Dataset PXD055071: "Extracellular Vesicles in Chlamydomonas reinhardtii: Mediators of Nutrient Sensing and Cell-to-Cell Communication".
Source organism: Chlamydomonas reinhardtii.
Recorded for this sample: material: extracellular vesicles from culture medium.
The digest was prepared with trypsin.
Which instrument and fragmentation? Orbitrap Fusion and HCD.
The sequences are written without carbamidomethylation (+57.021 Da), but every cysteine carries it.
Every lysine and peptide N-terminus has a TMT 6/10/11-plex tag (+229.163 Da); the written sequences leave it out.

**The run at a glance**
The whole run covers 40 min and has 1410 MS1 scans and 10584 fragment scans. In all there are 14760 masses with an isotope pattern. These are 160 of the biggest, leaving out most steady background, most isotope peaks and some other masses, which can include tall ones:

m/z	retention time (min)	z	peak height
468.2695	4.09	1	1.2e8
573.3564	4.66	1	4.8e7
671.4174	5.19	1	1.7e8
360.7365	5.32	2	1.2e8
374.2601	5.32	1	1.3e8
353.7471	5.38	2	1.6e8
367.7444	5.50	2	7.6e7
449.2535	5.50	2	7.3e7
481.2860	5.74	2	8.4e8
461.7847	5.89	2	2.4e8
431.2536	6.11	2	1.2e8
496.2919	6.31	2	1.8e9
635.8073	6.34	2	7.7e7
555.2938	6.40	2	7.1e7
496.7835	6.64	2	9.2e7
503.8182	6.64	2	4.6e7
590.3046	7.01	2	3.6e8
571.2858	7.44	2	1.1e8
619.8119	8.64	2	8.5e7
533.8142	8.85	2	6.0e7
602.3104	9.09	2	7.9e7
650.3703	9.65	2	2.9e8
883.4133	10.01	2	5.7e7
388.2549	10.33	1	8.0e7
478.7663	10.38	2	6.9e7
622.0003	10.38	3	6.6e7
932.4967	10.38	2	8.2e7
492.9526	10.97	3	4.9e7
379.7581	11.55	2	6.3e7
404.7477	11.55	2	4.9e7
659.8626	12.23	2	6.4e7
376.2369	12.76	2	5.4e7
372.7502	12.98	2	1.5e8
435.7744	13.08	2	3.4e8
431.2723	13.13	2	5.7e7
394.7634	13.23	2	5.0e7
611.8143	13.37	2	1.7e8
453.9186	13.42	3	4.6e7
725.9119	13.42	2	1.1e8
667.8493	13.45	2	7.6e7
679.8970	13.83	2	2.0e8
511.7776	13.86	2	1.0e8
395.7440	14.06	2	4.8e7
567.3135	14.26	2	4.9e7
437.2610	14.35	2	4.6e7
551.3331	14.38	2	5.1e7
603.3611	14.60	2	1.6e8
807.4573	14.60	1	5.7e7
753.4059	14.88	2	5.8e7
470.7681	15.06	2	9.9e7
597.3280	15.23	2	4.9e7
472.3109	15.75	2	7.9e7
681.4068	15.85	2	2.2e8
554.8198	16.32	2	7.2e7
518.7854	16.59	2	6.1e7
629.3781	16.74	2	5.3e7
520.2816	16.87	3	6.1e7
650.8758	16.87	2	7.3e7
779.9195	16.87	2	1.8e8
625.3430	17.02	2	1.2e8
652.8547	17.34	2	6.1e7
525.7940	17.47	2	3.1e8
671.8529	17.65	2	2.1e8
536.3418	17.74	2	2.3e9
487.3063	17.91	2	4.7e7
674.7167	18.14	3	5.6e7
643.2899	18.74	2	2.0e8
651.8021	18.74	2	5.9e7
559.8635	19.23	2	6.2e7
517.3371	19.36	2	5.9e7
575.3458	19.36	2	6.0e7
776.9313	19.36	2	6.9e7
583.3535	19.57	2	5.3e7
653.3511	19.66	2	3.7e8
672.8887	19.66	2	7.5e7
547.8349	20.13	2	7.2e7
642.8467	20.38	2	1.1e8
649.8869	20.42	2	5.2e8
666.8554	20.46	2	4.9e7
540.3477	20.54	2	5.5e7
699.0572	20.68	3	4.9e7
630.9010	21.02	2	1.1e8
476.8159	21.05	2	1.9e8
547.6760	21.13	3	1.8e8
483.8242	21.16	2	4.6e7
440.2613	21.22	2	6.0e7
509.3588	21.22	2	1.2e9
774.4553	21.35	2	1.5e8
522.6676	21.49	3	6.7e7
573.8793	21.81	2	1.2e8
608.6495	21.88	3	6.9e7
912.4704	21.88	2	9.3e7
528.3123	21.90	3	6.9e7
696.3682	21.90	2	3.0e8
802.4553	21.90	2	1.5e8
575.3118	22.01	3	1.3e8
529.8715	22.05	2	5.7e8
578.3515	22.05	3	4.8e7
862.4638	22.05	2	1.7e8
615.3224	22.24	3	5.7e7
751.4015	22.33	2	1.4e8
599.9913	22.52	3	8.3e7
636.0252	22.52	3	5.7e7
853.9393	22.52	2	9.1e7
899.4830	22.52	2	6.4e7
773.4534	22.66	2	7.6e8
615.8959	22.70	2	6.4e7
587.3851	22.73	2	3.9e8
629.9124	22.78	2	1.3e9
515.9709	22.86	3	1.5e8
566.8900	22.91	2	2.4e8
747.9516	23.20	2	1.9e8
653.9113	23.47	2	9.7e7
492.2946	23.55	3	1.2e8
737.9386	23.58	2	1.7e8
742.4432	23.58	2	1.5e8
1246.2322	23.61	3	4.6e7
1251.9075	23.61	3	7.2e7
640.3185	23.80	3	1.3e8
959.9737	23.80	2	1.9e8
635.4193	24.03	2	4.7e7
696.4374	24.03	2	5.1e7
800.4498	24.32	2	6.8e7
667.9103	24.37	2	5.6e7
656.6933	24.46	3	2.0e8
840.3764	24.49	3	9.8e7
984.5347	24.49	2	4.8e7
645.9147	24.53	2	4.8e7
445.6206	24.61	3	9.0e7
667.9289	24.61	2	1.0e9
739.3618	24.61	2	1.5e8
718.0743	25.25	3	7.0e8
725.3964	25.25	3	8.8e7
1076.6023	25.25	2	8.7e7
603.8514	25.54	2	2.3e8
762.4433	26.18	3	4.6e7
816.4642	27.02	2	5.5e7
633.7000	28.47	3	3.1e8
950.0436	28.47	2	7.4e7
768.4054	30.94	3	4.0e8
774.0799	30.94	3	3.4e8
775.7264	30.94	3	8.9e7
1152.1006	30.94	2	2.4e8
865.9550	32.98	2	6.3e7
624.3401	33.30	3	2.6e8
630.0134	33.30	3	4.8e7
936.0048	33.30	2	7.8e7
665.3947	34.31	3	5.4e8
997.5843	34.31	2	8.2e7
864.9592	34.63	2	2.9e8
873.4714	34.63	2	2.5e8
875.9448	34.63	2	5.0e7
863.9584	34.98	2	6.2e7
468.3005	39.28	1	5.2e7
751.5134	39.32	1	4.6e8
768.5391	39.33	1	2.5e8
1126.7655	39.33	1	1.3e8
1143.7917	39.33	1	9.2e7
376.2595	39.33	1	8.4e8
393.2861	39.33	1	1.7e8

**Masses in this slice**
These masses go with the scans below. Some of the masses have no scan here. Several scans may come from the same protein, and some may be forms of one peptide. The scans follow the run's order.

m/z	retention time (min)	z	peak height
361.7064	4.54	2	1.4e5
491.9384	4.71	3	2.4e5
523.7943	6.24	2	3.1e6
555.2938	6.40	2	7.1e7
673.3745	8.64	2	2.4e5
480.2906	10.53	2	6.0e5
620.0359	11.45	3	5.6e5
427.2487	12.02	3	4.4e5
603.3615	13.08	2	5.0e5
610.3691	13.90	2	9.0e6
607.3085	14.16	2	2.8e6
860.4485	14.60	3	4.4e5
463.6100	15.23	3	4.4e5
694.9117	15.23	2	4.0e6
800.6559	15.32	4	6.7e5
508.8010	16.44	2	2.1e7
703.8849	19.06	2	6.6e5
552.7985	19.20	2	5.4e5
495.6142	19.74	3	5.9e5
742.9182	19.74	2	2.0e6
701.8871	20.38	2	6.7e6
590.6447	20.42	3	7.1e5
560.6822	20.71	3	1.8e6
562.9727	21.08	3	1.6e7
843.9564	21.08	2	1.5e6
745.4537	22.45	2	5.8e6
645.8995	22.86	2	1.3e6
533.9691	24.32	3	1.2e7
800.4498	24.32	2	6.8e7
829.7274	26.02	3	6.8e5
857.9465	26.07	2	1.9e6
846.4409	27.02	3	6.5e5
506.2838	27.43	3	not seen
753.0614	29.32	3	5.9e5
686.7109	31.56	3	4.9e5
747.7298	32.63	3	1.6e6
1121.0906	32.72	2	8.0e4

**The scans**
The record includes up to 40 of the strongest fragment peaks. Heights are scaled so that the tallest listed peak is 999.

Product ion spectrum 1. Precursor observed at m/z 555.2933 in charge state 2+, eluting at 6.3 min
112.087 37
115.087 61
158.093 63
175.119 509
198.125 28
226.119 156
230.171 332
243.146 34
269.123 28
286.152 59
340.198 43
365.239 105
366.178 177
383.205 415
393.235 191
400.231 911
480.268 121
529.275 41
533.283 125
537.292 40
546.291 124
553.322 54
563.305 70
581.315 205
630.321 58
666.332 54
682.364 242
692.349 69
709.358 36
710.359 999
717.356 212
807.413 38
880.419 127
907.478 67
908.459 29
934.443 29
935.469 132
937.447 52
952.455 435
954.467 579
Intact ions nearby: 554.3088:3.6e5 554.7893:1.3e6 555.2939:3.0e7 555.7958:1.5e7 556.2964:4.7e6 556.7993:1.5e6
Hits:
1) YSTEPQR	0.99
Peak labels: 175.119 (y1), 400.231 (y3), 529.275 (y4), 630.321 (y5), 717.356 (y6), 393.235 (b1), 480.268 (b2), 581.315 (b3), 710.359 (b4), 807.413 (b5), 935.469 (b6), 158.093 (y1-NH3), 286.152 (y2-NH3), 383.205 (y3-NH3), 563.305 (b3-H2O), 692.349 (b4-H2O), 365.239 (a1), 553.322 (a3), 682.364 (a4), 907.478 (a6), 546.291 (p-H2O²⁺), 198.125 (internal PQ-CO), 226.119 (internal PQ), 112.087 (immonium R-NH3), 230.171 (whole tag)

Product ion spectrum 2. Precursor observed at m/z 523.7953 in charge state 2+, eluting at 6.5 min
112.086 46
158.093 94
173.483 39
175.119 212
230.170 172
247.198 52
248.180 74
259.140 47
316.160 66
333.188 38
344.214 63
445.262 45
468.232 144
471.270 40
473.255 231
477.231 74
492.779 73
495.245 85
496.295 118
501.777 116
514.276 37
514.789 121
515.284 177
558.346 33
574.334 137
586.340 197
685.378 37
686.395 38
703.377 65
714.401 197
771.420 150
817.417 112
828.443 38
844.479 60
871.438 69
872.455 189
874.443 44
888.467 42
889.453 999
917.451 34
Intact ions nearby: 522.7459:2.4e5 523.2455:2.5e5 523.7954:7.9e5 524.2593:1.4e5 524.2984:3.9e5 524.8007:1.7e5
Hits:
1) NELQGTR	0.99
Peak labels: 175.119 (y1), 333.188 (y3), 574.334 (y5), 703.377 (y6), 344.214 (b1), 473.255 (b2), 586.340 (b3), 714.401 (b4), 771.420 (b5), 158.093 (y1-NH3), 259.140 (y2-NH3), 316.160 (y3-NH3), 445.262 (a2), 558.346 (a3), 514.789 (p-H2O²⁺), 515.284 (p-NH3²⁺), 112.086 (immonium R-NH3), 230.170 (whole tag)

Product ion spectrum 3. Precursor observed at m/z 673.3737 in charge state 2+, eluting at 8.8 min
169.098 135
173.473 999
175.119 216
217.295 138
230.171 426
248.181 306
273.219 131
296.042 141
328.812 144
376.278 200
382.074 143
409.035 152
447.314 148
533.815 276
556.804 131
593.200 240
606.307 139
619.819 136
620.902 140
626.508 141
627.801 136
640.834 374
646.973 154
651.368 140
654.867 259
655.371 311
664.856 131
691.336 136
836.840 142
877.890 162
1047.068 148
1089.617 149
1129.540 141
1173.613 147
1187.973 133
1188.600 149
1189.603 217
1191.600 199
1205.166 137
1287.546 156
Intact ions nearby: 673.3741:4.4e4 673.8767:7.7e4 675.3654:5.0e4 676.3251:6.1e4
Hits: unidentified

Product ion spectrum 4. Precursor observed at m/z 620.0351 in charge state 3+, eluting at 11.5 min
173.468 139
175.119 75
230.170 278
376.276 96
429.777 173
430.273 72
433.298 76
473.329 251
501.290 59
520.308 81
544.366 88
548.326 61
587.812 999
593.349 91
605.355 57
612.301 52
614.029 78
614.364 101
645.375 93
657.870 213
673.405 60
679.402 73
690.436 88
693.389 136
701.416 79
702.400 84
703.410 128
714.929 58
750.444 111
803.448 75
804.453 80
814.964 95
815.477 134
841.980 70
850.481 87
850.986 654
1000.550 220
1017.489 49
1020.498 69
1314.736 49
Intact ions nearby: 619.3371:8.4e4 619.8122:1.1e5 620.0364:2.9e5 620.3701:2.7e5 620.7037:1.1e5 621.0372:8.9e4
Hits:
1) EAAKPTEEAPK	0.99
Peak labels: 376.276 (y1), 473.329 (y2), 544.366 (y3), 673.405 (y4), 1000.550 (y7), 679.402 (y8²⁺), 714.929 (y9²⁺), 750.444 (y10²⁺), 501.290 (b3), 429.777 (b4²⁺), 593.349 (b7²⁺), 1314.736 (b8), 657.870 (b8²⁺), 693.389 (b9²⁺), 520.308 (b6-NH3²⁺), 614.029 (p-H2O³⁺), 614.364 (p-NH3³⁺), 230.170 (whole tag)

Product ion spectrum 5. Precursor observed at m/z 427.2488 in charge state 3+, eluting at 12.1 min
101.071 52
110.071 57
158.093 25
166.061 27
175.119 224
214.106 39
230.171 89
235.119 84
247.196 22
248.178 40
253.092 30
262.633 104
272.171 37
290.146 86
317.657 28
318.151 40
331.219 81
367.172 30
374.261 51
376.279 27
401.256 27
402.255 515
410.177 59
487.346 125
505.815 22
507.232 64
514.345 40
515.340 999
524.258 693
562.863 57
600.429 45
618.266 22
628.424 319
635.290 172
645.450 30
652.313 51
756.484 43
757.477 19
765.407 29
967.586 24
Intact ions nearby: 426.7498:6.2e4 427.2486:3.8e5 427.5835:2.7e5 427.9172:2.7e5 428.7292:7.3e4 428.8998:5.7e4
Hits:
1) TALLQPHDR	0.99
Peak labels: 175.119 (y1), 290.146 (y2), 214.106 (y3²⁺), 524.258 (y4), 262.633 (y4²⁺), 652.313 (y5), 765.407 (y6), 331.219 (b1), 402.255 (b2), 515.340 (b3), 628.424 (b4), 756.484 (b5), 158.093 (y1-NH3), 410.177 (y3-NH3), 507.232 (y4-NH3), 635.290 (y5-NH3), 317.657 (y5-H2O²⁺), 318.151 (y5-NH3²⁺), 374.261 (a2), 487.346 (a3), 600.429 (a4), 235.119 (internal PH), 253.092 (internal HD), 101.071 (immonium Q), 110.071 (immonium H), 230.171 (whole tag)

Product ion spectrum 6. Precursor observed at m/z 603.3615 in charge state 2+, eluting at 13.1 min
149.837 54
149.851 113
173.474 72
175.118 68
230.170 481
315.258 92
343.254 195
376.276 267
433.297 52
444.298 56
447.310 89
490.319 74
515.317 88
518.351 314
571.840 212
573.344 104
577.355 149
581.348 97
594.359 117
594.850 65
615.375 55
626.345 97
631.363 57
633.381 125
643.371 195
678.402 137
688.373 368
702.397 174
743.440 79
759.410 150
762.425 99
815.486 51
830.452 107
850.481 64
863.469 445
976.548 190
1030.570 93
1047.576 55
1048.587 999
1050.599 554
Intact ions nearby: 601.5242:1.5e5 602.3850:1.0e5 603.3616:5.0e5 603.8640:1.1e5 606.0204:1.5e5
Hits:
1) LTEDAAK	0.99
Peak labels: 376.276 (y1), 447.310 (y2), 518.351 (y3), 633.381 (y4), 762.425 (y5), 863.469 (y6), 343.254 (b1), 444.298 (b2), 573.344 (b3), 688.373 (b4), 759.410 (b5), 830.452 (b6), 615.375 (y4-H2O), 315.258 (a1), 594.359 (p-H2O²⁺), 594.850 (p-NH3²⁺), 230.170 (whole tag)

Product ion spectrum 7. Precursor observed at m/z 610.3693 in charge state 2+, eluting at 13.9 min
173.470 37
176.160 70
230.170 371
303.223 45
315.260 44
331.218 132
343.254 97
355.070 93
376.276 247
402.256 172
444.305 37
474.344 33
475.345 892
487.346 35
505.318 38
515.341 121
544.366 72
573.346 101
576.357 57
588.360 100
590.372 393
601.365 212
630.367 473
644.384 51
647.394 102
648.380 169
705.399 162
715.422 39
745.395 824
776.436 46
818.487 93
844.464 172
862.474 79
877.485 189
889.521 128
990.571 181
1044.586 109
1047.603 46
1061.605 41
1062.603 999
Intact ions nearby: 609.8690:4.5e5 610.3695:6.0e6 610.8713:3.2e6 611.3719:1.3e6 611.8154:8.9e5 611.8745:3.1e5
Hits:
1) LTEAAEK	0.99
Peak labels: 376.276 (y1), 505.318 (y2), 576.357 (y3), 647.394 (y4), 776.436 (y5), 877.485 (y6), 343.254 (b1), 444.305 (b2), 573.346 (b3), 644.384 (b4), 715.422 (b5), 844.464 (b6), 630.367 (y4-NH3), 315.260 (a1), 601.365 (p-H2O²⁺), 230.170 (whole tag)

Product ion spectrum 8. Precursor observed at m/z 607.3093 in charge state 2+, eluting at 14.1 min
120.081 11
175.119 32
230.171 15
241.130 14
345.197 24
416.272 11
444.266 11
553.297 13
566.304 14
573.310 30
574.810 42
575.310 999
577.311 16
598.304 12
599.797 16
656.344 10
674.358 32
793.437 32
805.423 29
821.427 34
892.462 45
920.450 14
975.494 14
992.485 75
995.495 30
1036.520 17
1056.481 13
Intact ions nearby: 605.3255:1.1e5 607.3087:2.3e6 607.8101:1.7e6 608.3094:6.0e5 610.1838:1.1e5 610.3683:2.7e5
Hits:
1) DVETFAM[Oxidation]R	0.99
Peak labels: 175.119 (y1), 345.197 (b1), 444.266 (b2), 573.310 (b3), 674.358 (b4), 821.427 (b5), 892.462 (b6), 577.311 (y5-CH4SO), 805.423 (y7-CH4SO), 656.344 (b4-H2O), 975.494 (b7-CH4SO), 416.272 (a2), 575.310 (p-CH4SO²⁺), 598.304 (p-H2O²⁺), 120.081 (immonium F), 230.171 (whole tag)

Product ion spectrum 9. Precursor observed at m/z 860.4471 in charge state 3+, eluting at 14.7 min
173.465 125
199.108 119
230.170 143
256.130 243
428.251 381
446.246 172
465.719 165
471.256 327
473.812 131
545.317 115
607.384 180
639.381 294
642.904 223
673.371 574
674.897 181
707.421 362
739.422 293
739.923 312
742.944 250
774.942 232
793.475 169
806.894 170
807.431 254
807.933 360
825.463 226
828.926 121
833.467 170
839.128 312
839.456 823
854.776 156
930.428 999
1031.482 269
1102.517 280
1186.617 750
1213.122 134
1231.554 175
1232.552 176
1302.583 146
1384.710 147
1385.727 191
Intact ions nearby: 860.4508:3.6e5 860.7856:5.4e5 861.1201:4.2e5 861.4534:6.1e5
Hits:
1) KM[Oxidation]LVTTEAEATPNSEEAQR	0.90
Peak labels: 930.428 (y8), 465.719 (y8²⁺), 1031.482 (y9), 1102.517 (y10), 1231.554 (y11), 1302.583 (y12), 473.812 (b4²⁺), 639.381 (b7²⁺), 674.897 (b8²⁺), 739.422 (b9²⁺), 774.942 (b10²⁺), 825.463 (b11²⁺), 854.776 (p-NH3³⁺), 230.170 (whole tag), 739.923 (b9²⁺ iso1), 1232.552 (y11 iso1)

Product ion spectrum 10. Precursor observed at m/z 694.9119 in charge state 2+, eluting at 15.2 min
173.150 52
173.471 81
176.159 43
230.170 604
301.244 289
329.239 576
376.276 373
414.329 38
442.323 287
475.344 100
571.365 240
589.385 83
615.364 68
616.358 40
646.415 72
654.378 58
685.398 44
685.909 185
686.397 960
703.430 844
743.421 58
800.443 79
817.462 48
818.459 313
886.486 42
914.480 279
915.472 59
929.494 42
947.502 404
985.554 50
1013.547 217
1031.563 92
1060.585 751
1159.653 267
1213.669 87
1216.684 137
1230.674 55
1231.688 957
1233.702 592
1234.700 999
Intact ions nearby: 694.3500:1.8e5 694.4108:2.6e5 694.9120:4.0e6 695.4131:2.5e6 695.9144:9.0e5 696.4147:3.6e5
Hits:
1) VIEDGGNVK	0.99
Peak labels: 376.276 (y1), 475.344 (y2), 589.385 (y3), 646.415 (y4), 703.430 (y5), 818.459 (y6), 947.502 (y7), 1060.585 (y8), 329.239 (b1), 442.323 (b2), 571.365 (b3), 686.397 (b4), 743.421 (b5), 800.443 (b6), 914.480 (b7), 1013.547 (b8), 929.494 (y7-H2O), 301.244 (a1), 414.329 (a2), 886.486 (a7), 985.554 (a8), 685.909 (p-H2O²⁺), 230.170 (whole tag)

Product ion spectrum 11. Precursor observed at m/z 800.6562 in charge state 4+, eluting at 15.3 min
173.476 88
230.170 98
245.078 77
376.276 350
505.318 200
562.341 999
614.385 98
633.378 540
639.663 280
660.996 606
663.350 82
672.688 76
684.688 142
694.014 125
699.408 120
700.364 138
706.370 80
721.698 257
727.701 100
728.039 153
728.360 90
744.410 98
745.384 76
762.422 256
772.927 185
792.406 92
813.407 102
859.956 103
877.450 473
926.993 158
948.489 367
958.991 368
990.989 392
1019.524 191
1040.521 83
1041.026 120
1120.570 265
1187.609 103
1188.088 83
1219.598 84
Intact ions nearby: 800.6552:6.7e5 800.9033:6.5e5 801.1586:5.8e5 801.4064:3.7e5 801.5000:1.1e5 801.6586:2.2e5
Hits:
1) RLDRPGATTSLM[Oxidation]SSM[Oxidation]DVTAADEAGEK	0.99
Peak labels: 376.276 (y1), 505.318 (y2), 562.341 (y3), 633.378 (y4), 762.422 (y5), 877.450 (y6), 948.489 (y7), 1019.524 (y8), 1120.570 (y9), 614.385 (b3), 699.408 (b11²⁺), 772.927 (b12²⁺), 859.956 (b14²⁺), 990.989 (b16²⁺), 660.996 (b16³⁺), 1040.521 (b17²⁺), 694.014 (b17³⁺), 727.701 (b18³⁺), 1219.598 (b21²⁺), 813.407 (b21³⁺), 744.410 (y5-H2O), 245.078 (internal DE), 230.170 (whole tag), 728.039 (b18³⁺ iso1), 1041.026 (b17²⁺ iso1)

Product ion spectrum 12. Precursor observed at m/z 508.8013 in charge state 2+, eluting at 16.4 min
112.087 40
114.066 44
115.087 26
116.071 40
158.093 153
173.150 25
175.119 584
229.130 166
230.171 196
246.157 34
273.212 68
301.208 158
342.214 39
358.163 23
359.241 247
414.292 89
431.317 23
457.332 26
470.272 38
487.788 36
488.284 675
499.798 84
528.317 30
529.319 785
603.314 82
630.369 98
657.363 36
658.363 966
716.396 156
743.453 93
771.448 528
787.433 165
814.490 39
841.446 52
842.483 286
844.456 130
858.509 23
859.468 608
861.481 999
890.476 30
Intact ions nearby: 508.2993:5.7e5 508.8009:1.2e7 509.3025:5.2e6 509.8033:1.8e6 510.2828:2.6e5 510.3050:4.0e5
Hits:
1) ALDELAR	0.99
Peak labels: 175.119 (y1), 246.157 (y2), 359.241 (y3), 488.284 (y4), 603.314 (y5), 716.396 (y6), 301.208 (b1), 414.292 (b2), 529.319 (b3), 658.363 (b4), 771.448 (b5), 842.483 (b6), 158.093 (y1-NH3), 229.130 (y2-NH3), 342.214 (y3-NH3), 470.272 (y4-H2O), 273.212 (a1), 630.369 (a4), 743.453 (a5), 814.490 (a6), 499.798 (p-H2O²⁺), 358.163 (internal LDE), 112.087 (immonium R-NH3), 230.171 (whole tag)

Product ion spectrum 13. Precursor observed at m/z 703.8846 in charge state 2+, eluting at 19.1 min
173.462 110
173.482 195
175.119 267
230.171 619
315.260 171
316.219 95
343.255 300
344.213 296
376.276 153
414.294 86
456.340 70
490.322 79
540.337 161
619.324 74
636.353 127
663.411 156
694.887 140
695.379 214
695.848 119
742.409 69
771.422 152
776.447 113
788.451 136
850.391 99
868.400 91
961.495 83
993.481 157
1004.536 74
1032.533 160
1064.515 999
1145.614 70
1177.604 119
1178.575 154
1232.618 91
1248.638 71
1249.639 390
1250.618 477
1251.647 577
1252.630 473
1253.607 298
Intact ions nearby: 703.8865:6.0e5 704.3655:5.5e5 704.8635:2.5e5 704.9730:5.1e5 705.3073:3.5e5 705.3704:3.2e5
Hits:
1) IAGGGGEW[Trp->Kynurenin]AISR	0.90
Peak labels: 175.119 (y1), 636.353 (y5), 993.481 (y10), 1064.515 (y11), 343.255 (b1), 414.294 (b2), 771.422 (b7), 961.495 (b8), 1032.533 (b9), 1145.614 (b10), 619.324 (y5-NH3), 315.260 (a1), 1004.536 (a9), 694.887 (p-H2O²⁺), 695.379 (p-NH3²⁺), 230.171 (whole tag)

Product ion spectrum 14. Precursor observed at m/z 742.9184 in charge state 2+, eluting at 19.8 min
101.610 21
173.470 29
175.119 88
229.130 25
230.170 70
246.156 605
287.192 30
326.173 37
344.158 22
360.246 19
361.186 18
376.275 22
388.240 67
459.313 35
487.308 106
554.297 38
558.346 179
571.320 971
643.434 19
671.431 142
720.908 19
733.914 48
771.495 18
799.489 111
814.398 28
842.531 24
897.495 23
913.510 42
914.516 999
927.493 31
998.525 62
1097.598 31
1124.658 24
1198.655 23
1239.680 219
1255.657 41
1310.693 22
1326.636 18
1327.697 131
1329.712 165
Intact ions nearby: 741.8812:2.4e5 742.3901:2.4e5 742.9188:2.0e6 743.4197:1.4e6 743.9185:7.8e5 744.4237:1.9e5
Hits:
1) GTVALQDPIN[Deamidated]AR	0.99
Peak labels: 175.119 (y1), 246.156 (y2), 361.186 (y3), 571.320 (y5), 927.493 (y8), 998.525 (y9), 1097.598 (y10), 1198.655 (y11), 287.192 (b1), 388.240 (b2), 487.308 (b3), 558.346 (b4), 671.431 (b5), 799.489 (b6), 914.516 (b7), 1124.658 (b9), 1239.680 (b10), 229.130 (y2-NH3), 344.158 (y3-NH3), 554.297 (y5-NH3), 897.495 (b7-NH3), 360.246 (a2), 459.313 (a3), 643.434 (a5), 771.495 (a6), 733.914 (p-H2O²⁺), 326.173 (internal DPI), 230.170 (whole tag)

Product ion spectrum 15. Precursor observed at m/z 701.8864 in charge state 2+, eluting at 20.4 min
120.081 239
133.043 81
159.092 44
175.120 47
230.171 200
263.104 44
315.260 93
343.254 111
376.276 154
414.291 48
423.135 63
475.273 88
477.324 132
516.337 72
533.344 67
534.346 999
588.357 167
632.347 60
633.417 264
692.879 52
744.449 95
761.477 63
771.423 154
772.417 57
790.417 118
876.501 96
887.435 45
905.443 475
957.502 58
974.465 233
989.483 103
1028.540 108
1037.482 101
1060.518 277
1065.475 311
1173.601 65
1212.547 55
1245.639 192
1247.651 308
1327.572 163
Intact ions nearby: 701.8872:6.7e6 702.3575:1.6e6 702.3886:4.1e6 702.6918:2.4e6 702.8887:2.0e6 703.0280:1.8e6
Relative to scan 13, this peptide measures about 4.00 Da lighter. The peaks in common include scan 13's b1, b2, b7 and y1. Moved by the same mass: scan 13's b8 to 957.502, b9 to 1028.540, y5 to 632.347, y10 to 989.483, y11 to 1060.518.
Hits:
1) IAGGGGEWAISR	0.99
Peak labels: 175.120 (y1), 632.347 (y5), 989.483 (y10), 1060.518 (y11), 343.254 (b1), 414.291 (b2), 771.423 (b7), 957.502 (b8), 1028.540 (b9), 315.260 (a1), 692.879 (p-H2O²⁺), 159.092 (immonium W), 230.171 (whole tag)

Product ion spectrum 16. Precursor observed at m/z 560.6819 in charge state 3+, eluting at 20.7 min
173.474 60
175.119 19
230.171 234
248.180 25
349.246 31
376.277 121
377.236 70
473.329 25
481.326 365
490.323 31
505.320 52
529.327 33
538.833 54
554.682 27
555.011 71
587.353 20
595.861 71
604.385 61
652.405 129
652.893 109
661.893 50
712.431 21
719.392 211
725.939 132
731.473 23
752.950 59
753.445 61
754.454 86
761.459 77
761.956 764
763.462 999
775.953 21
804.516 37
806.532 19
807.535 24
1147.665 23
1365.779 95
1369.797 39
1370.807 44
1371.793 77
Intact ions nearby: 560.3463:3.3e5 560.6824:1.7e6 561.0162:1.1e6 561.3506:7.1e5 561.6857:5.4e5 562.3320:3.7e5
Hits:
1) FLNDKVEK	0.99
Peak labels: 376.277 (y1), 505.320 (y2), 604.385 (y3), 481.326 (y4²⁺), 595.861 (y6²⁺), 652.405 (y7²⁺), 377.236 (b1), 490.323 (b2), 719.392 (b4), 538.833 (b5²⁺), 652.893 (b7²⁺), 587.353 (y3-NH3), 349.246 (a1), 554.682 (p-H2O³⁺), 555.011 (p-NH3³⁺), 230.171 (whole tag)

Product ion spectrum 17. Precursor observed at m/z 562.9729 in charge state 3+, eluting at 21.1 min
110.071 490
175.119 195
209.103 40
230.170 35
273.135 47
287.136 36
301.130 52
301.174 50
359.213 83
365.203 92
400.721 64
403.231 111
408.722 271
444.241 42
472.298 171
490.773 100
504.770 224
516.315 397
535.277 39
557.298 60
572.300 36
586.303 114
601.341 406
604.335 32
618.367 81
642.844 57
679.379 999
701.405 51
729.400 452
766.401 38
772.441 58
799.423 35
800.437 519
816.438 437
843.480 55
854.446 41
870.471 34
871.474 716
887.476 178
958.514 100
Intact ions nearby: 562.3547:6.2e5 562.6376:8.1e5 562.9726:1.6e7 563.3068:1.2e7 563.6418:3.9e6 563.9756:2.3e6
Hits:
1) EIEQAAHYIVER	0.99
Peak labels: 175.119 (y1), 403.231 (y3), 516.315 (y4), 679.379 (y5), 816.438 (y6), 408.722 (y6²⁺), 887.476 (y7), 444.241 (y7²⁺), 958.514 (y8), 359.213 (b1), 472.298 (b2), 601.341 (b3), 729.400 (b4), 800.437 (b5), 871.474 (b6), 504.770 (b7²⁺), 586.303 (b8²⁺), 642.844 (b9²⁺), 287.136 (y2-NH3), 535.277 (y9-NH3²⁺), 854.446 (b6-NH3), 701.405 (a4), 772.441 (a5), 843.480 (a6), 557.298 (p-NH3³⁺), 209.103 (internal AH), 273.135 (internal HY-CO), 301.130 (internal HY), 110.071 (immonium H), 230.170 (whole tag)

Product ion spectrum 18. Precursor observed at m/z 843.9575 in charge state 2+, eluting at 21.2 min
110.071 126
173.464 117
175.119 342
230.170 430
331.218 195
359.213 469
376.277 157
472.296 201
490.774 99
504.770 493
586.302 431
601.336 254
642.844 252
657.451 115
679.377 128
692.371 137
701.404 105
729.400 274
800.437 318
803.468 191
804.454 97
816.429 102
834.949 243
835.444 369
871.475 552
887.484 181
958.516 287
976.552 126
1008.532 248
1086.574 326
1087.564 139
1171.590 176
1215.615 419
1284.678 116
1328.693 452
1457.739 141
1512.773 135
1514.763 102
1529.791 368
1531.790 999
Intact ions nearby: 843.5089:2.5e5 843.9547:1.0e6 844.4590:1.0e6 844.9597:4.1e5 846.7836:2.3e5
The same neutral mass as scan 17, at another charge and at about the same time. The peaks in common include that scan's b7²⁺, b8²⁺, b9²⁺, y1, y5, y6, y7 and y8.
Hits:
1) EIEQAAHYIVER	0.99
Peak labels: 175.119 (y1), 679.377 (y5), 816.429 (y6), 887.484 (y7), 958.516 (y8), 1086.574 (y9), 1215.615 (y10), 1328.693 (y11), 359.213 (b1), 472.296 (b2), 601.336 (b3), 729.400 (b4), 800.437 (b5), 871.475 (b6), 1008.532 (b7), 504.770 (b7²⁺), 1171.590 (b8), 586.302 (b8²⁺), 1284.678 (b9), 642.844 (b9²⁺), 692.371 (b10²⁺), 1512.773 (b11), 331.218 (a1), 701.404 (a4), 834.949 (p-H2O²⁺), 835.444 (p-NH3²⁺), 110.071 (immonium H), 230.170 (whole tag)

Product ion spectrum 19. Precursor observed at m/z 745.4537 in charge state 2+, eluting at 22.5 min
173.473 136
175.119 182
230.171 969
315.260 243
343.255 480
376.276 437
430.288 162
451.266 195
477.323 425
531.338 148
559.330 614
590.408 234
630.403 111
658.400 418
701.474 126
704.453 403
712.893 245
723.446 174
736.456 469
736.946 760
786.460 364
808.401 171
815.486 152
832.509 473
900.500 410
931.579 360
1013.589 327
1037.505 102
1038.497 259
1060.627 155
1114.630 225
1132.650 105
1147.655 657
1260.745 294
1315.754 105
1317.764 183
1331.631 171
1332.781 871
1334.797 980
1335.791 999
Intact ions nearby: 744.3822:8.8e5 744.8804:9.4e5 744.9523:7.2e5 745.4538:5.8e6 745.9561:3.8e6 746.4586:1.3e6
Hits:
1) LSEVQNLTK	0.99
Peak labels: 376.276 (y1), 477.323 (y2), 590.408 (y3), 704.453 (y4), 832.509 (y5), 931.579 (y6), 1060.627 (y7), 1147.655 (y8), 343.255 (b1), 430.288 (b2), 559.330 (b3), 658.400 (b4), 786.460 (b5), 900.500 (b6), 1013.589 (b7), 1114.630 (b8), 815.486 (y5-NH3), 315.260 (a1), 531.338 (a3), 630.403 (a4), 736.456 (p-H2O²⁺), 736.946 (p-NH3²⁺), 230.171 (whole tag)

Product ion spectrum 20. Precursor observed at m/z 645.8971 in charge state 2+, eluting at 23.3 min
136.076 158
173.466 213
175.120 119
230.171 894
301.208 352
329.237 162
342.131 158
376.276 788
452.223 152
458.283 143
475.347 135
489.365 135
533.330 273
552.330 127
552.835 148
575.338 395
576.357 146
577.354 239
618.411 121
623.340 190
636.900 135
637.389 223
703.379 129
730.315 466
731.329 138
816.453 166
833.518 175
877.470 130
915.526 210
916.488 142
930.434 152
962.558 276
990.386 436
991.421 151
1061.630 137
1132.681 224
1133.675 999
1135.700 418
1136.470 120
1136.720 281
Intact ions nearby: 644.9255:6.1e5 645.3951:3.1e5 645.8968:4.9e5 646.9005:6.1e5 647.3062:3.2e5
Hits:
1) VEMNLVK	0.95
Peak labels: 376.276 (y1), 475.347 (y2), 833.518 (y5), 962.558 (y6), 329.237 (b1), 458.283 (b2), 816.453 (b5), 915.526 (b6), 636.900 (p-H2O²⁺), 637.389 (p-NH3²⁺), 230.171 (whole tag)

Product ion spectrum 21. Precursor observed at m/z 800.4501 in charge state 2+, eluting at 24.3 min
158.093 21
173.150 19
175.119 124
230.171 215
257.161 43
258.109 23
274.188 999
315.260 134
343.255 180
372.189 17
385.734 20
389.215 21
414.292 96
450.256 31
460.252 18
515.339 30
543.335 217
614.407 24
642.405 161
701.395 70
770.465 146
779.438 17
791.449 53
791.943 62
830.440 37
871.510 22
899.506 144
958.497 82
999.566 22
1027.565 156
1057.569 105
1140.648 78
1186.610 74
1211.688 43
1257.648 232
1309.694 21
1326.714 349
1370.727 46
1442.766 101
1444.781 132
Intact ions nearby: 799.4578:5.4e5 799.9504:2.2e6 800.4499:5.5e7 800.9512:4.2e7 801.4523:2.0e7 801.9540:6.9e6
Hits:
1) IAEVQEQIADVR	0.99
Peak labels: 175.119 (y1), 274.188 (y2), 389.215 (y3), 460.252 (y4), 701.395 (y6), 830.440 (y7), 958.497 (y8), 1057.569 (y9), 1186.610 (y10), 1257.648 (y11), 343.255 (b1), 414.292 (b2), 543.335 (b3), 642.405 (b4), 770.465 (b5), 899.506 (b6), 1027.565 (b7), 1140.648 (b8), 1211.688 (b9), 1326.714 (b10), 158.093 (y1-NH3), 257.161 (y2-NH3), 372.189 (y3-NH3), 1309.694 (b10-NH3), 315.260 (a1), 515.339 (a3), 614.407 (a4), 871.510 (a6), 999.566 (a7), 791.449 (p-H2O²⁺), 791.943 (p-NH3²⁺), 258.109 (internal QE), 230.171 (whole tag)

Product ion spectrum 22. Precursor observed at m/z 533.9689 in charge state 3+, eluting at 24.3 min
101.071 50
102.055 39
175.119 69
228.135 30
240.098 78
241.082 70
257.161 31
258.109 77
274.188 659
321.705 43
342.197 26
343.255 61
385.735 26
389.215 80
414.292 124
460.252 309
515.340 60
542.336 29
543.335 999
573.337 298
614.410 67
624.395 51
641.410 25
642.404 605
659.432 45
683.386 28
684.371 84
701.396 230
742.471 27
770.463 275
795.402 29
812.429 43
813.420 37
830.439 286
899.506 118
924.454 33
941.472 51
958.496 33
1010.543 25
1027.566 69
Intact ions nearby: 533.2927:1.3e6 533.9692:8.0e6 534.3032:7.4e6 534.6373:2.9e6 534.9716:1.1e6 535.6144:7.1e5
The same neutral mass as scan 21, in a different charge state and at about the same time. Shared peaks include scan 21's b7, y1, y2, y3, y4, y6, y7 and y8.
Hits:
1) IAEVQEQIADVR	0.99
Peak labels: 175.119 (y1), 274.188 (y2), 389.215 (y3), 460.252 (y4), 573.337 (y5), 701.396 (y6), 830.439 (y7), 958.496 (y8), 343.255 (b1), 414.292 (b2), 543.335 (b3), 642.404 (b4), 770.463 (b5), 899.506 (b6), 1027.566 (b7), 257.161 (y2-NH3), 683.386 (y6-H2O), 684.371 (y6-NH3), 342.197 (y6-H2O²⁺), 812.429 (y7-H2O), 941.472 (y8-NH3), 624.395 (b4-H2O), 1010.543 (b7-NH3), 515.340 (a3), 614.410 (a4), 742.471 (a5), 228.135 (internal VQ), 240.098 (internal QE-H2O), 258.109 (internal QE), 101.071 (immonium Q), 102.055 (immonium E)

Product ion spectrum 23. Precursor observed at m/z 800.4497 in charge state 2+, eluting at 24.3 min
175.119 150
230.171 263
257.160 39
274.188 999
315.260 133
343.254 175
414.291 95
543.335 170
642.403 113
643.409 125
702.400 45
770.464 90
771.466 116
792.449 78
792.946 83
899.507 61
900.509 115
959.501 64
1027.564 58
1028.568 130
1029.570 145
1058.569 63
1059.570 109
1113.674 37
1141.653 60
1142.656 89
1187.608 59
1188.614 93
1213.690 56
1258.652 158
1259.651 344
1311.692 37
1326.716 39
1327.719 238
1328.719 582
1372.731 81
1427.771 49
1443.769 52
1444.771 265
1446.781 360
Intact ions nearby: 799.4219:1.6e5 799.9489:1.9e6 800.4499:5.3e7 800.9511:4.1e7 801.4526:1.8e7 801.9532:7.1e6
Same neutral mass as scan 22, in a different charge state and at about the same time. Recurring here: that scan's b2, b3, b4, b5, b6, b7, y1 and y2.
Hits:
1) IAEVQEQIADVR	0.99
Peak labels: 175.119 (y1), 274.188 (y2), 343.254 (b1), 414.291 (b2), 543.335 (b3), 642.403 (b4), 770.464 (b5), 899.507 (b6), 1027.564 (b7), 1326.716 (b10), 257.160 (y2-NH3), 315.260 (a1), 230.171 (whole tag)

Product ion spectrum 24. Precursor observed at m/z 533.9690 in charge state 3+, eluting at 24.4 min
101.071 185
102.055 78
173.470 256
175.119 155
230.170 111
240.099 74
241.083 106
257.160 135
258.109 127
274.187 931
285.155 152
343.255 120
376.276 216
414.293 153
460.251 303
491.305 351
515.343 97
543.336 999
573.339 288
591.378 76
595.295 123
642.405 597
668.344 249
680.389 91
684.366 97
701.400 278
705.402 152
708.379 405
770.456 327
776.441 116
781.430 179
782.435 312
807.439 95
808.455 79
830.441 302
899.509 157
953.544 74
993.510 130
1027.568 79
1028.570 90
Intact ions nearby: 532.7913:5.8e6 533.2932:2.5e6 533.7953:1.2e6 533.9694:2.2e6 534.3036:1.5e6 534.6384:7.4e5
The same precursor as scan 22 and at about the same time. Recurring here: scan 22's b6, b7, y1, y2, y4, y5, y6 and y7.
Hits:
1) IAEVQEQIADVR	0.99
Peak labels: 175.119 (y1), 274.187 (y2), 460.251 (y4), 573.339 (y5), 701.400 (y6), 830.441 (y7), 343.255 (b1), 414.293 (b2), 543.336 (b3), 642.405 (b4), 770.456 (b5), 899.509 (b6), 1027.568 (b7), 257.160 (y2-NH3), 684.366 (y6-NH3), 515.343 (a3), 240.099 (internal QE-H2O), 258.109 (internal QE), 101.071 (immonium Q), 102.055 (immonium E), 230.170 (whole tag), 1028.570 (b7 iso1)

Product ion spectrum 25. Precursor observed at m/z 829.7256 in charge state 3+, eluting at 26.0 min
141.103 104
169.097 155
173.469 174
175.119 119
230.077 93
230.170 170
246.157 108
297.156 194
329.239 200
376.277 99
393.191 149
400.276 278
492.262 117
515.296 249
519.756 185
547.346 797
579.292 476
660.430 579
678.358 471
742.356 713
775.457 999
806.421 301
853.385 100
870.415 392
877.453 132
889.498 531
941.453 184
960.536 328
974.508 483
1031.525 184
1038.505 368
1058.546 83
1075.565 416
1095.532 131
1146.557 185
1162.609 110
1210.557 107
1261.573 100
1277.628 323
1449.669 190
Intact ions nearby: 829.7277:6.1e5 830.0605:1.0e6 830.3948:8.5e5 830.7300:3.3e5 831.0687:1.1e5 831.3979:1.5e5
Hits:
1) VAFLDNADSDN[Deamidated]GPAQYSVM[Oxidation]AR	0.99
Peak labels: 175.119 (y1), 246.157 (y2), 393.191 (y3), 492.262 (y4), 579.292 (y5), 742.356 (y6), 870.415 (y7), 941.453 (y8), 1038.505 (y9), 519.756 (y9²⁺), 1095.532 (y10), 1210.557 (y11), 329.239 (b1), 400.276 (b2), 547.346 (b3), 660.430 (b4), 775.457 (b5), 889.498 (b6), 960.536 (b7), 1075.565 (b8), 1277.628 (b10), 1449.669 (b12), 515.296 (y5-CH4SO), 678.358 (y6-CH4SO), 806.421 (y7-CH4SO), 853.385 (y7-NH3), 877.453 (y8-CH4SO), 974.508 (y9-CH4SO), 1031.525 (y10-CH4SO), 1146.557 (y11-CH4SO), 1058.546 (b8-NH3), 141.103 (internal PA-CO), 169.097 (internal PA), 230.077 (internal DN), 297.156 (internal PAQ), 230.170 (whole tag)

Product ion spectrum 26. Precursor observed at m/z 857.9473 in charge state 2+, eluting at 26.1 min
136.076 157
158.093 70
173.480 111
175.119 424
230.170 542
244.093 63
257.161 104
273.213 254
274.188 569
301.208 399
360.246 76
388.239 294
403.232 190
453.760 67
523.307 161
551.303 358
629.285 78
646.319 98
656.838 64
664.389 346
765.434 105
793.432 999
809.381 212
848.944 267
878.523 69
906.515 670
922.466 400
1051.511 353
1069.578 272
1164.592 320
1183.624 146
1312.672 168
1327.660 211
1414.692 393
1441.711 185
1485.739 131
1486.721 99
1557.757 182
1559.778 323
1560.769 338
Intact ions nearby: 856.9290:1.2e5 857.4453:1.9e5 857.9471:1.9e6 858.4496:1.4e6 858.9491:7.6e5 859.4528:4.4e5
Hits:
1) ASYLEIYNEEVR	0.99
Peak labels: 175.119 (y1), 274.188 (y2), 403.232 (y3), 646.319 (y5), 809.381 (y6), 922.466 (y7), 1051.511 (y8), 1164.592 (y9), 1327.660 (y10), 1414.692 (y11), 301.208 (b1), 388.239 (b2), 551.303 (b3), 664.389 (b4), 793.432 (b5), 906.515 (b6), 1069.578 (b7), 1183.624 (b8), 1312.672 (b9), 1441.711 (b10), 158.093 (y1-NH3), 257.161 (y2-NH3), 629.285 (y5-NH3), 273.213 (a1), 360.246 (a2), 523.307 (a3), 765.434 (a5), 878.523 (a6), 848.944 (p-H2O²⁺), 244.093 (internal NE), 136.076 (immonium Y), 230.170 (whole tag)

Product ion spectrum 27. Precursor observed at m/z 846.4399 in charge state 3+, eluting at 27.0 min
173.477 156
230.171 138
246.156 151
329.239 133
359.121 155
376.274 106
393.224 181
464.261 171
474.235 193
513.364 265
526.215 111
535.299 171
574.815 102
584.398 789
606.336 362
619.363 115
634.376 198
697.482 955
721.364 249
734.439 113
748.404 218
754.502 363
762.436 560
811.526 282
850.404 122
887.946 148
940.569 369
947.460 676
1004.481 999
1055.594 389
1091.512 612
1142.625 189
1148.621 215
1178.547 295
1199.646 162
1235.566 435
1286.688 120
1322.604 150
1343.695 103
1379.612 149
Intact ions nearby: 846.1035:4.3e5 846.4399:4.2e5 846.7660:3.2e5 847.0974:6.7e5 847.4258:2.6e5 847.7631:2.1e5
Hits:
1) VSFAQPPDTDTPGFVEENK picked at isotope +1	0.90
Peak labels: 376.274 (y1), 619.363 (y3), 748.404 (y4), 1148.621 (y8), 574.815 (y8²⁺), 887.946 (y14²⁺), 329.239 (b1), 634.376 (b4), 762.436 (b5), 734.439 (a5), 230.171 (whole tag)

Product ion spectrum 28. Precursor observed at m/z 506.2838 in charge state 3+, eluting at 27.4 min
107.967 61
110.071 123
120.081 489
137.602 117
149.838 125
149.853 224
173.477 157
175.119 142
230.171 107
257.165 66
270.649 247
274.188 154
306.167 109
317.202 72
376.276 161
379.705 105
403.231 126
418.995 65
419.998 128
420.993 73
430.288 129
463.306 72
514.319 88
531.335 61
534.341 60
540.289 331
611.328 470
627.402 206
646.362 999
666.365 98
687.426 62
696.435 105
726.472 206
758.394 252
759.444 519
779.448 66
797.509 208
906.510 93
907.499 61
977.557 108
Hits:
1) SITDLFAHEVR	0.99
Peak labels: 175.119 (y1), 274.188 (y2), 403.231 (y3), 540.289 (y4), 270.649 (y4²⁺), 611.328 (y5), 306.167 (y5²⁺), 758.394 (y6), 379.705 (y6²⁺), 317.202 (b1), 430.288 (b2), 531.335 (b3), 646.362 (b4), 759.444 (b5), 906.510 (b6), 977.557 (b7), 257.165 (y2-NH3), 110.071 (immonium H), 120.081 (immonium F), 230.171 (whole tag)

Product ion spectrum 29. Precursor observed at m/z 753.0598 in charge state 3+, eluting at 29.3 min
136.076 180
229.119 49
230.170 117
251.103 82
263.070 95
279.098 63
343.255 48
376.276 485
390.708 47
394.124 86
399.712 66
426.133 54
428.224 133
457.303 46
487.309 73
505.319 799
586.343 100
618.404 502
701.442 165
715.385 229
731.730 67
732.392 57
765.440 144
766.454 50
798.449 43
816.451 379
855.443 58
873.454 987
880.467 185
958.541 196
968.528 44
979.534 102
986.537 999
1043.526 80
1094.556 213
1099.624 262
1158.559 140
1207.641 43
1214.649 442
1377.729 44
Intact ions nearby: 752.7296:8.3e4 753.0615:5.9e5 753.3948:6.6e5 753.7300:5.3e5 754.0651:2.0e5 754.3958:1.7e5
Hits:
1) LNEETGLIDYDM[Oxidation]LEK	0.99
Peak labels: 376.276 (y1), 505.319 (y2), 618.404 (y3), 765.440 (y4), 880.467 (y5), 1043.526 (y6), 1158.559 (y7), 343.255 (b1), 457.303 (b2), 586.343 (b3), 715.385 (b4), 873.454 (b6), 986.537 (b7), 1099.624 (b8), 1214.649 (b9), 487.309 (y2-H2O), 701.442 (y4-CH4SO), 979.534 (y6-CH4SO), 1094.556 (y7-CH4SO), 1207.641 (y8-CH4SO), 855.443 (b6-H2O), 968.528 (b7-H2O), 958.541 (a7), 731.730 (p-CH4SO³⁺), 229.119 (internal ID), 251.103 (internal DY-CO), 263.070 (internal DM[Oxidation]), 279.098 (internal DY), 394.124 (internal DYD), 426.133 (internal YDM[Oxidation]), 136.076 (immonium Y), 230.170 (whole tag)

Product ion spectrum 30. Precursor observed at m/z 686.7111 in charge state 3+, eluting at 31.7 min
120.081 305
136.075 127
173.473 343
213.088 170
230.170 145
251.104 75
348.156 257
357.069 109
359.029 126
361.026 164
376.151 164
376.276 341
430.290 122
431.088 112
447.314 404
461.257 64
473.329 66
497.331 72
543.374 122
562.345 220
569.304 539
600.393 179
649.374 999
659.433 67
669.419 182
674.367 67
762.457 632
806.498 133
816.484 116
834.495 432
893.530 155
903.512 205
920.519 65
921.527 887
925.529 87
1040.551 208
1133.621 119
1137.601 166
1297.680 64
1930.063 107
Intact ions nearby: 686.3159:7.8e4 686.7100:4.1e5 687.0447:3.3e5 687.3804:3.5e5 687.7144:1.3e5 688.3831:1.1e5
Hits:
1) SLLGSFSPN[Deamidated]YISDAK	0.99
Peak labels: 376.276 (y1), 447.314 (y2), 562.345 (y3), 649.374 (y4), 762.457 (y5), 925.529 (y6), 1040.551 (y7), 1137.601 (y8), 569.304 (y8²⁺), 430.290 (b2), 543.374 (b3), 600.393 (b4), 834.495 (b6), 921.527 (b7), 1133.621 (b9), 669.419 (b5-H2O), 816.484 (b6-H2O), 903.512 (b7-H2O), 806.498 (a6), 893.530 (a7), 213.088 (internal PN[Deamidated]), 376.151 (internal PN[Deamidated]Y), 120.081 (immonium F), 136.075 (immonium Y), 230.170 (whole tag)

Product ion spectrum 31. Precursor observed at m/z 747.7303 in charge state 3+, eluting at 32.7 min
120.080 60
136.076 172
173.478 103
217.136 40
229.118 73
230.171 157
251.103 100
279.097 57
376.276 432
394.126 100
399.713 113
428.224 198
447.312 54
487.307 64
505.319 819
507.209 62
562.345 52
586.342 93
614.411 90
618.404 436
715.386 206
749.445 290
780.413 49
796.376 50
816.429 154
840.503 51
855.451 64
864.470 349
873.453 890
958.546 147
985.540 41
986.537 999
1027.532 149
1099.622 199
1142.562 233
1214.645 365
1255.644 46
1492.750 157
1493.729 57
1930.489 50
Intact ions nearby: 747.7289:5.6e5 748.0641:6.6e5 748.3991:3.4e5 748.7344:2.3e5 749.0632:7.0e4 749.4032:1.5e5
Against scan 29, this peptide measures about 15.99 Da lighter. Recurring here: scan 29's b4, b6, b7, b8, b9, y1, y2 and y3. Shifted by that mass: scan 29's y4 to 749.445, y5 to 864.470, y6 to 1027.532, y7 to 1142.562.
Hits:
1) LNEETGLIDYDMLEK	0.99
Peak labels: 376.276 (y1), 505.319 (y2), 618.404 (y3), 749.445 (y4), 864.470 (y5), 1027.532 (y6), 1142.562 (y7), 1255.644 (y8), 586.342 (b3), 715.386 (b4), 816.429 (b5), 873.453 (b6), 986.537 (b7), 1099.622 (b8), 1214.645 (b9), 1492.750 (b11), 487.307 (y2-H2O), 958.546 (a7), 229.118 (internal ID), 251.103 (internal DY-CO), 279.097 (internal DY), 394.126 (internal DYD), 507.209 (internal IDYD), 136.076 (immonium Y), 230.171 (whole tag)

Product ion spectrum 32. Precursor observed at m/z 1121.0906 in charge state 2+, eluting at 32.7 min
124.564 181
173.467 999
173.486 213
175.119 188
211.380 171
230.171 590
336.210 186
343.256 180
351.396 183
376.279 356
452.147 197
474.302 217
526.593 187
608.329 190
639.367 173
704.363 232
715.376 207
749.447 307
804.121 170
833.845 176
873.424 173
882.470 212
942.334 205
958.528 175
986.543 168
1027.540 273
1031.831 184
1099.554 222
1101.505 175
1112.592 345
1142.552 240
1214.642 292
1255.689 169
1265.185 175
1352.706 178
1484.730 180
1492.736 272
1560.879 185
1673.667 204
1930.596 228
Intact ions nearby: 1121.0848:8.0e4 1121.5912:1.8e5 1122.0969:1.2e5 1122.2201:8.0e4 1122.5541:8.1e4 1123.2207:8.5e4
Same neutral mass as scan 31, at another charge and at about the same time. Shared peaks include that scan's b4, b7, b9, b11, y1, y4, y6 and y7.
Hits:
1) LNEETGLIDYDMLEK	0.99
Peak labels: 376.279 (y1), 749.447 (y4), 1027.540 (y6), 1142.552 (y7), 343.256 (b1), 715.376 (b4), 986.543 (b7), 1214.642 (b9), 1492.736 (b11), 1112.592 (p-NH3²⁺), 230.171 (whole tag)

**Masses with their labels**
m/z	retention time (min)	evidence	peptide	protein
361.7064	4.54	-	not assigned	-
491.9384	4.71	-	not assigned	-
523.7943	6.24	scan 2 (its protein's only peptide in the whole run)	NELQGTR	3-dehydrosphinganine reductase (A0A2K3CP34) (rests on one peptide)
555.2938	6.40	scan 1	YSTEPQR	Polycystin cation channel PKD1/PKD2 domain-containing protein (A0A2K3CPX6)
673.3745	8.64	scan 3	not assigned	-
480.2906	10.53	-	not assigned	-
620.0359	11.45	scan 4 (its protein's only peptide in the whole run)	EAAKPTEEAPK	Bifunctional lysine-specific demethylase and histidyl-hydroxylase (A0A2K3DLP9) (rests on one peptide)
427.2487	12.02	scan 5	TALLQPHDR	shmt
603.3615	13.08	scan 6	LTEDAAK	Uncharacterized protein (A8HYV3)
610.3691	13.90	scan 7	LTEAAEK	Uncharacterized protein (A8HYV3)
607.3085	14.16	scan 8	DVETFAM[Oxidation]R	shmt
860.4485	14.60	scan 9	KM[Oxidation]LVTTEAEATPNSEEAQR	1,3-beta-glucan synthase (A0A2K3CZX6)
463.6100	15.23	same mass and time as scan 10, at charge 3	VIEDGGNVK	Uncharacterized protein (A8HYV3)
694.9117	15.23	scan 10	VIEDGGNVK	Uncharacterized protein (A8HYV3)
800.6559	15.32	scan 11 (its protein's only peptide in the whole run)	RLDRPGATTSLM[Oxidation]SSM[Oxidation]DVTAADEAGEK	Protein kinase domain-containing protein (A0A2K3DDD0) (rests on one peptide)
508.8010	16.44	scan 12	ALDELAR	1,3-beta-glucan synthase (A0A2K3CZX6)
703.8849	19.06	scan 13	IAGGGGEW[Trp->Kynurenin]AISR	1,3-beta-glucan synthase (A0A2K3CZX6)
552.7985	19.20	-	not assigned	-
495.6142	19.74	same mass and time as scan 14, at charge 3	GTVALQDPIN[Deamidated]AR	Polycystin cation channel PKD1/PKD2 domain-containing protein (A0A2K3CPX6)
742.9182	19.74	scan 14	GTVALQDPIN[Deamidated]AR	Polycystin cation channel PKD1/PKD2 domain-containing protein (A0A2K3CPX6)
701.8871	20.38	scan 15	IAGGGGEWAISR	1,3-beta-glucan synthase (A0A2K3CZX6)
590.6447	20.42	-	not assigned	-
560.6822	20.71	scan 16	FLNDKVEK	Uncharacterized protein (A8HYV3)
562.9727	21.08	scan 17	EIEQAAHYIVER	Polycystin cation channel PKD1/PKD2 domain-containing protein (A0A2K3CPX6)
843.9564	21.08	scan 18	EIEQAAHYIVER	Polycystin cation channel PKD1/PKD2 domain-containing protein (A0A2K3CPX6)
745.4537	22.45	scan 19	LSEVQNLTK	Polycystin cation channel PKD1/PKD2 domain-containing protein (A0A2K3CPX6)
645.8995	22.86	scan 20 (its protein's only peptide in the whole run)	VEMNLVK	Uncharacterized protein (A8IK60) (rests on one peptide)
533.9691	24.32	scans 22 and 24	IAEVQEQIADVR	Polycystin cation channel PKD1/PKD2 domain-containing protein (A0A2K3CPX6)
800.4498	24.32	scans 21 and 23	IAEVQEQIADVR	Polycystin cation channel PKD1/PKD2 domain-containing protein (A0A2K3CPX6)
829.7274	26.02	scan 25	VAFLDNADSDN[Deamidated]GPAQYSVM[Oxidation]AR	1,3-beta-glucan synthase (A0A2K3CZX6)
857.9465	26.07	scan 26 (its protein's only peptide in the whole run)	ASYLEIYNEEVR	FLA8 (rests on one peptide)
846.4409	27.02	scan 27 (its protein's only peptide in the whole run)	VSFAQPPDTDTPGFVEENK picked at isotope +1	3-dehydrosphinganine reductase (A0A2K3CP34) (rests on one peptide)
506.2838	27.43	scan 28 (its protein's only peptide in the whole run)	SITDLFAHEVR	Uncharacterized protein (A8ISV8) (rests on one peptide)
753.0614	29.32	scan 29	LNEETGLIDYDM[Oxidation]LEK	shmt
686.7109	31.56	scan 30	SLLGSFSPN[Deamidated]YISDAK	Polycystin cation channel PKD1/PKD2 domain-containing protein (A0A2K3CPX6)
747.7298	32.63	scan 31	LNEETGLIDYDMLEK	shmt
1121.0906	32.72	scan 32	LNEETGLIDYDMLEK	shmt

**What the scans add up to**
- Scans 1, 14, 17, 18, 19, 21, 22, 23, 24 and 30: 6 peptides of Polycystin cation channel PKD1/PKD2 domain-containing protein (CHLRE_17g715300v5, A0A2K3CPX6). These scans cover residues 155-163, 495-506, 520-526, 554-565, 1439-1453 and 1537-1548 of its 1644 residues.
- Scans 2 and 27: 2 peptides of 3-dehydrosphinganine reductase (CHLRE_17g702750v5, A0A2K3CP34). These scans cover residues 181-187 and 190-208 of its 340 residues.
- Scans 5, 8, 29, 31 and 32: 3 peptides of Serine hydroxymethyltransferase (shmt, Q8W4V3). These scans cover residues 164-172, 209-223 and 498-505 of its 520 residues.
- Scans 6, 7, 10 and 16: 4 peptides of Uncharacterized protein (CHLRE_06g250100v5, A8HYV3). These scans cover residues 130-138, 161-175 and 295-301 of its 679 residues.
- Scans 9, 12, 13, 15 and 25: 4 peptides of 1,3-beta-glucan synthase (CHLRE_13g574900v5, A0A2K3CZX6). These scans cover residues 2571-2589, 2732-2738, 2803-2823 and 3070-3081 of its 3592 residues.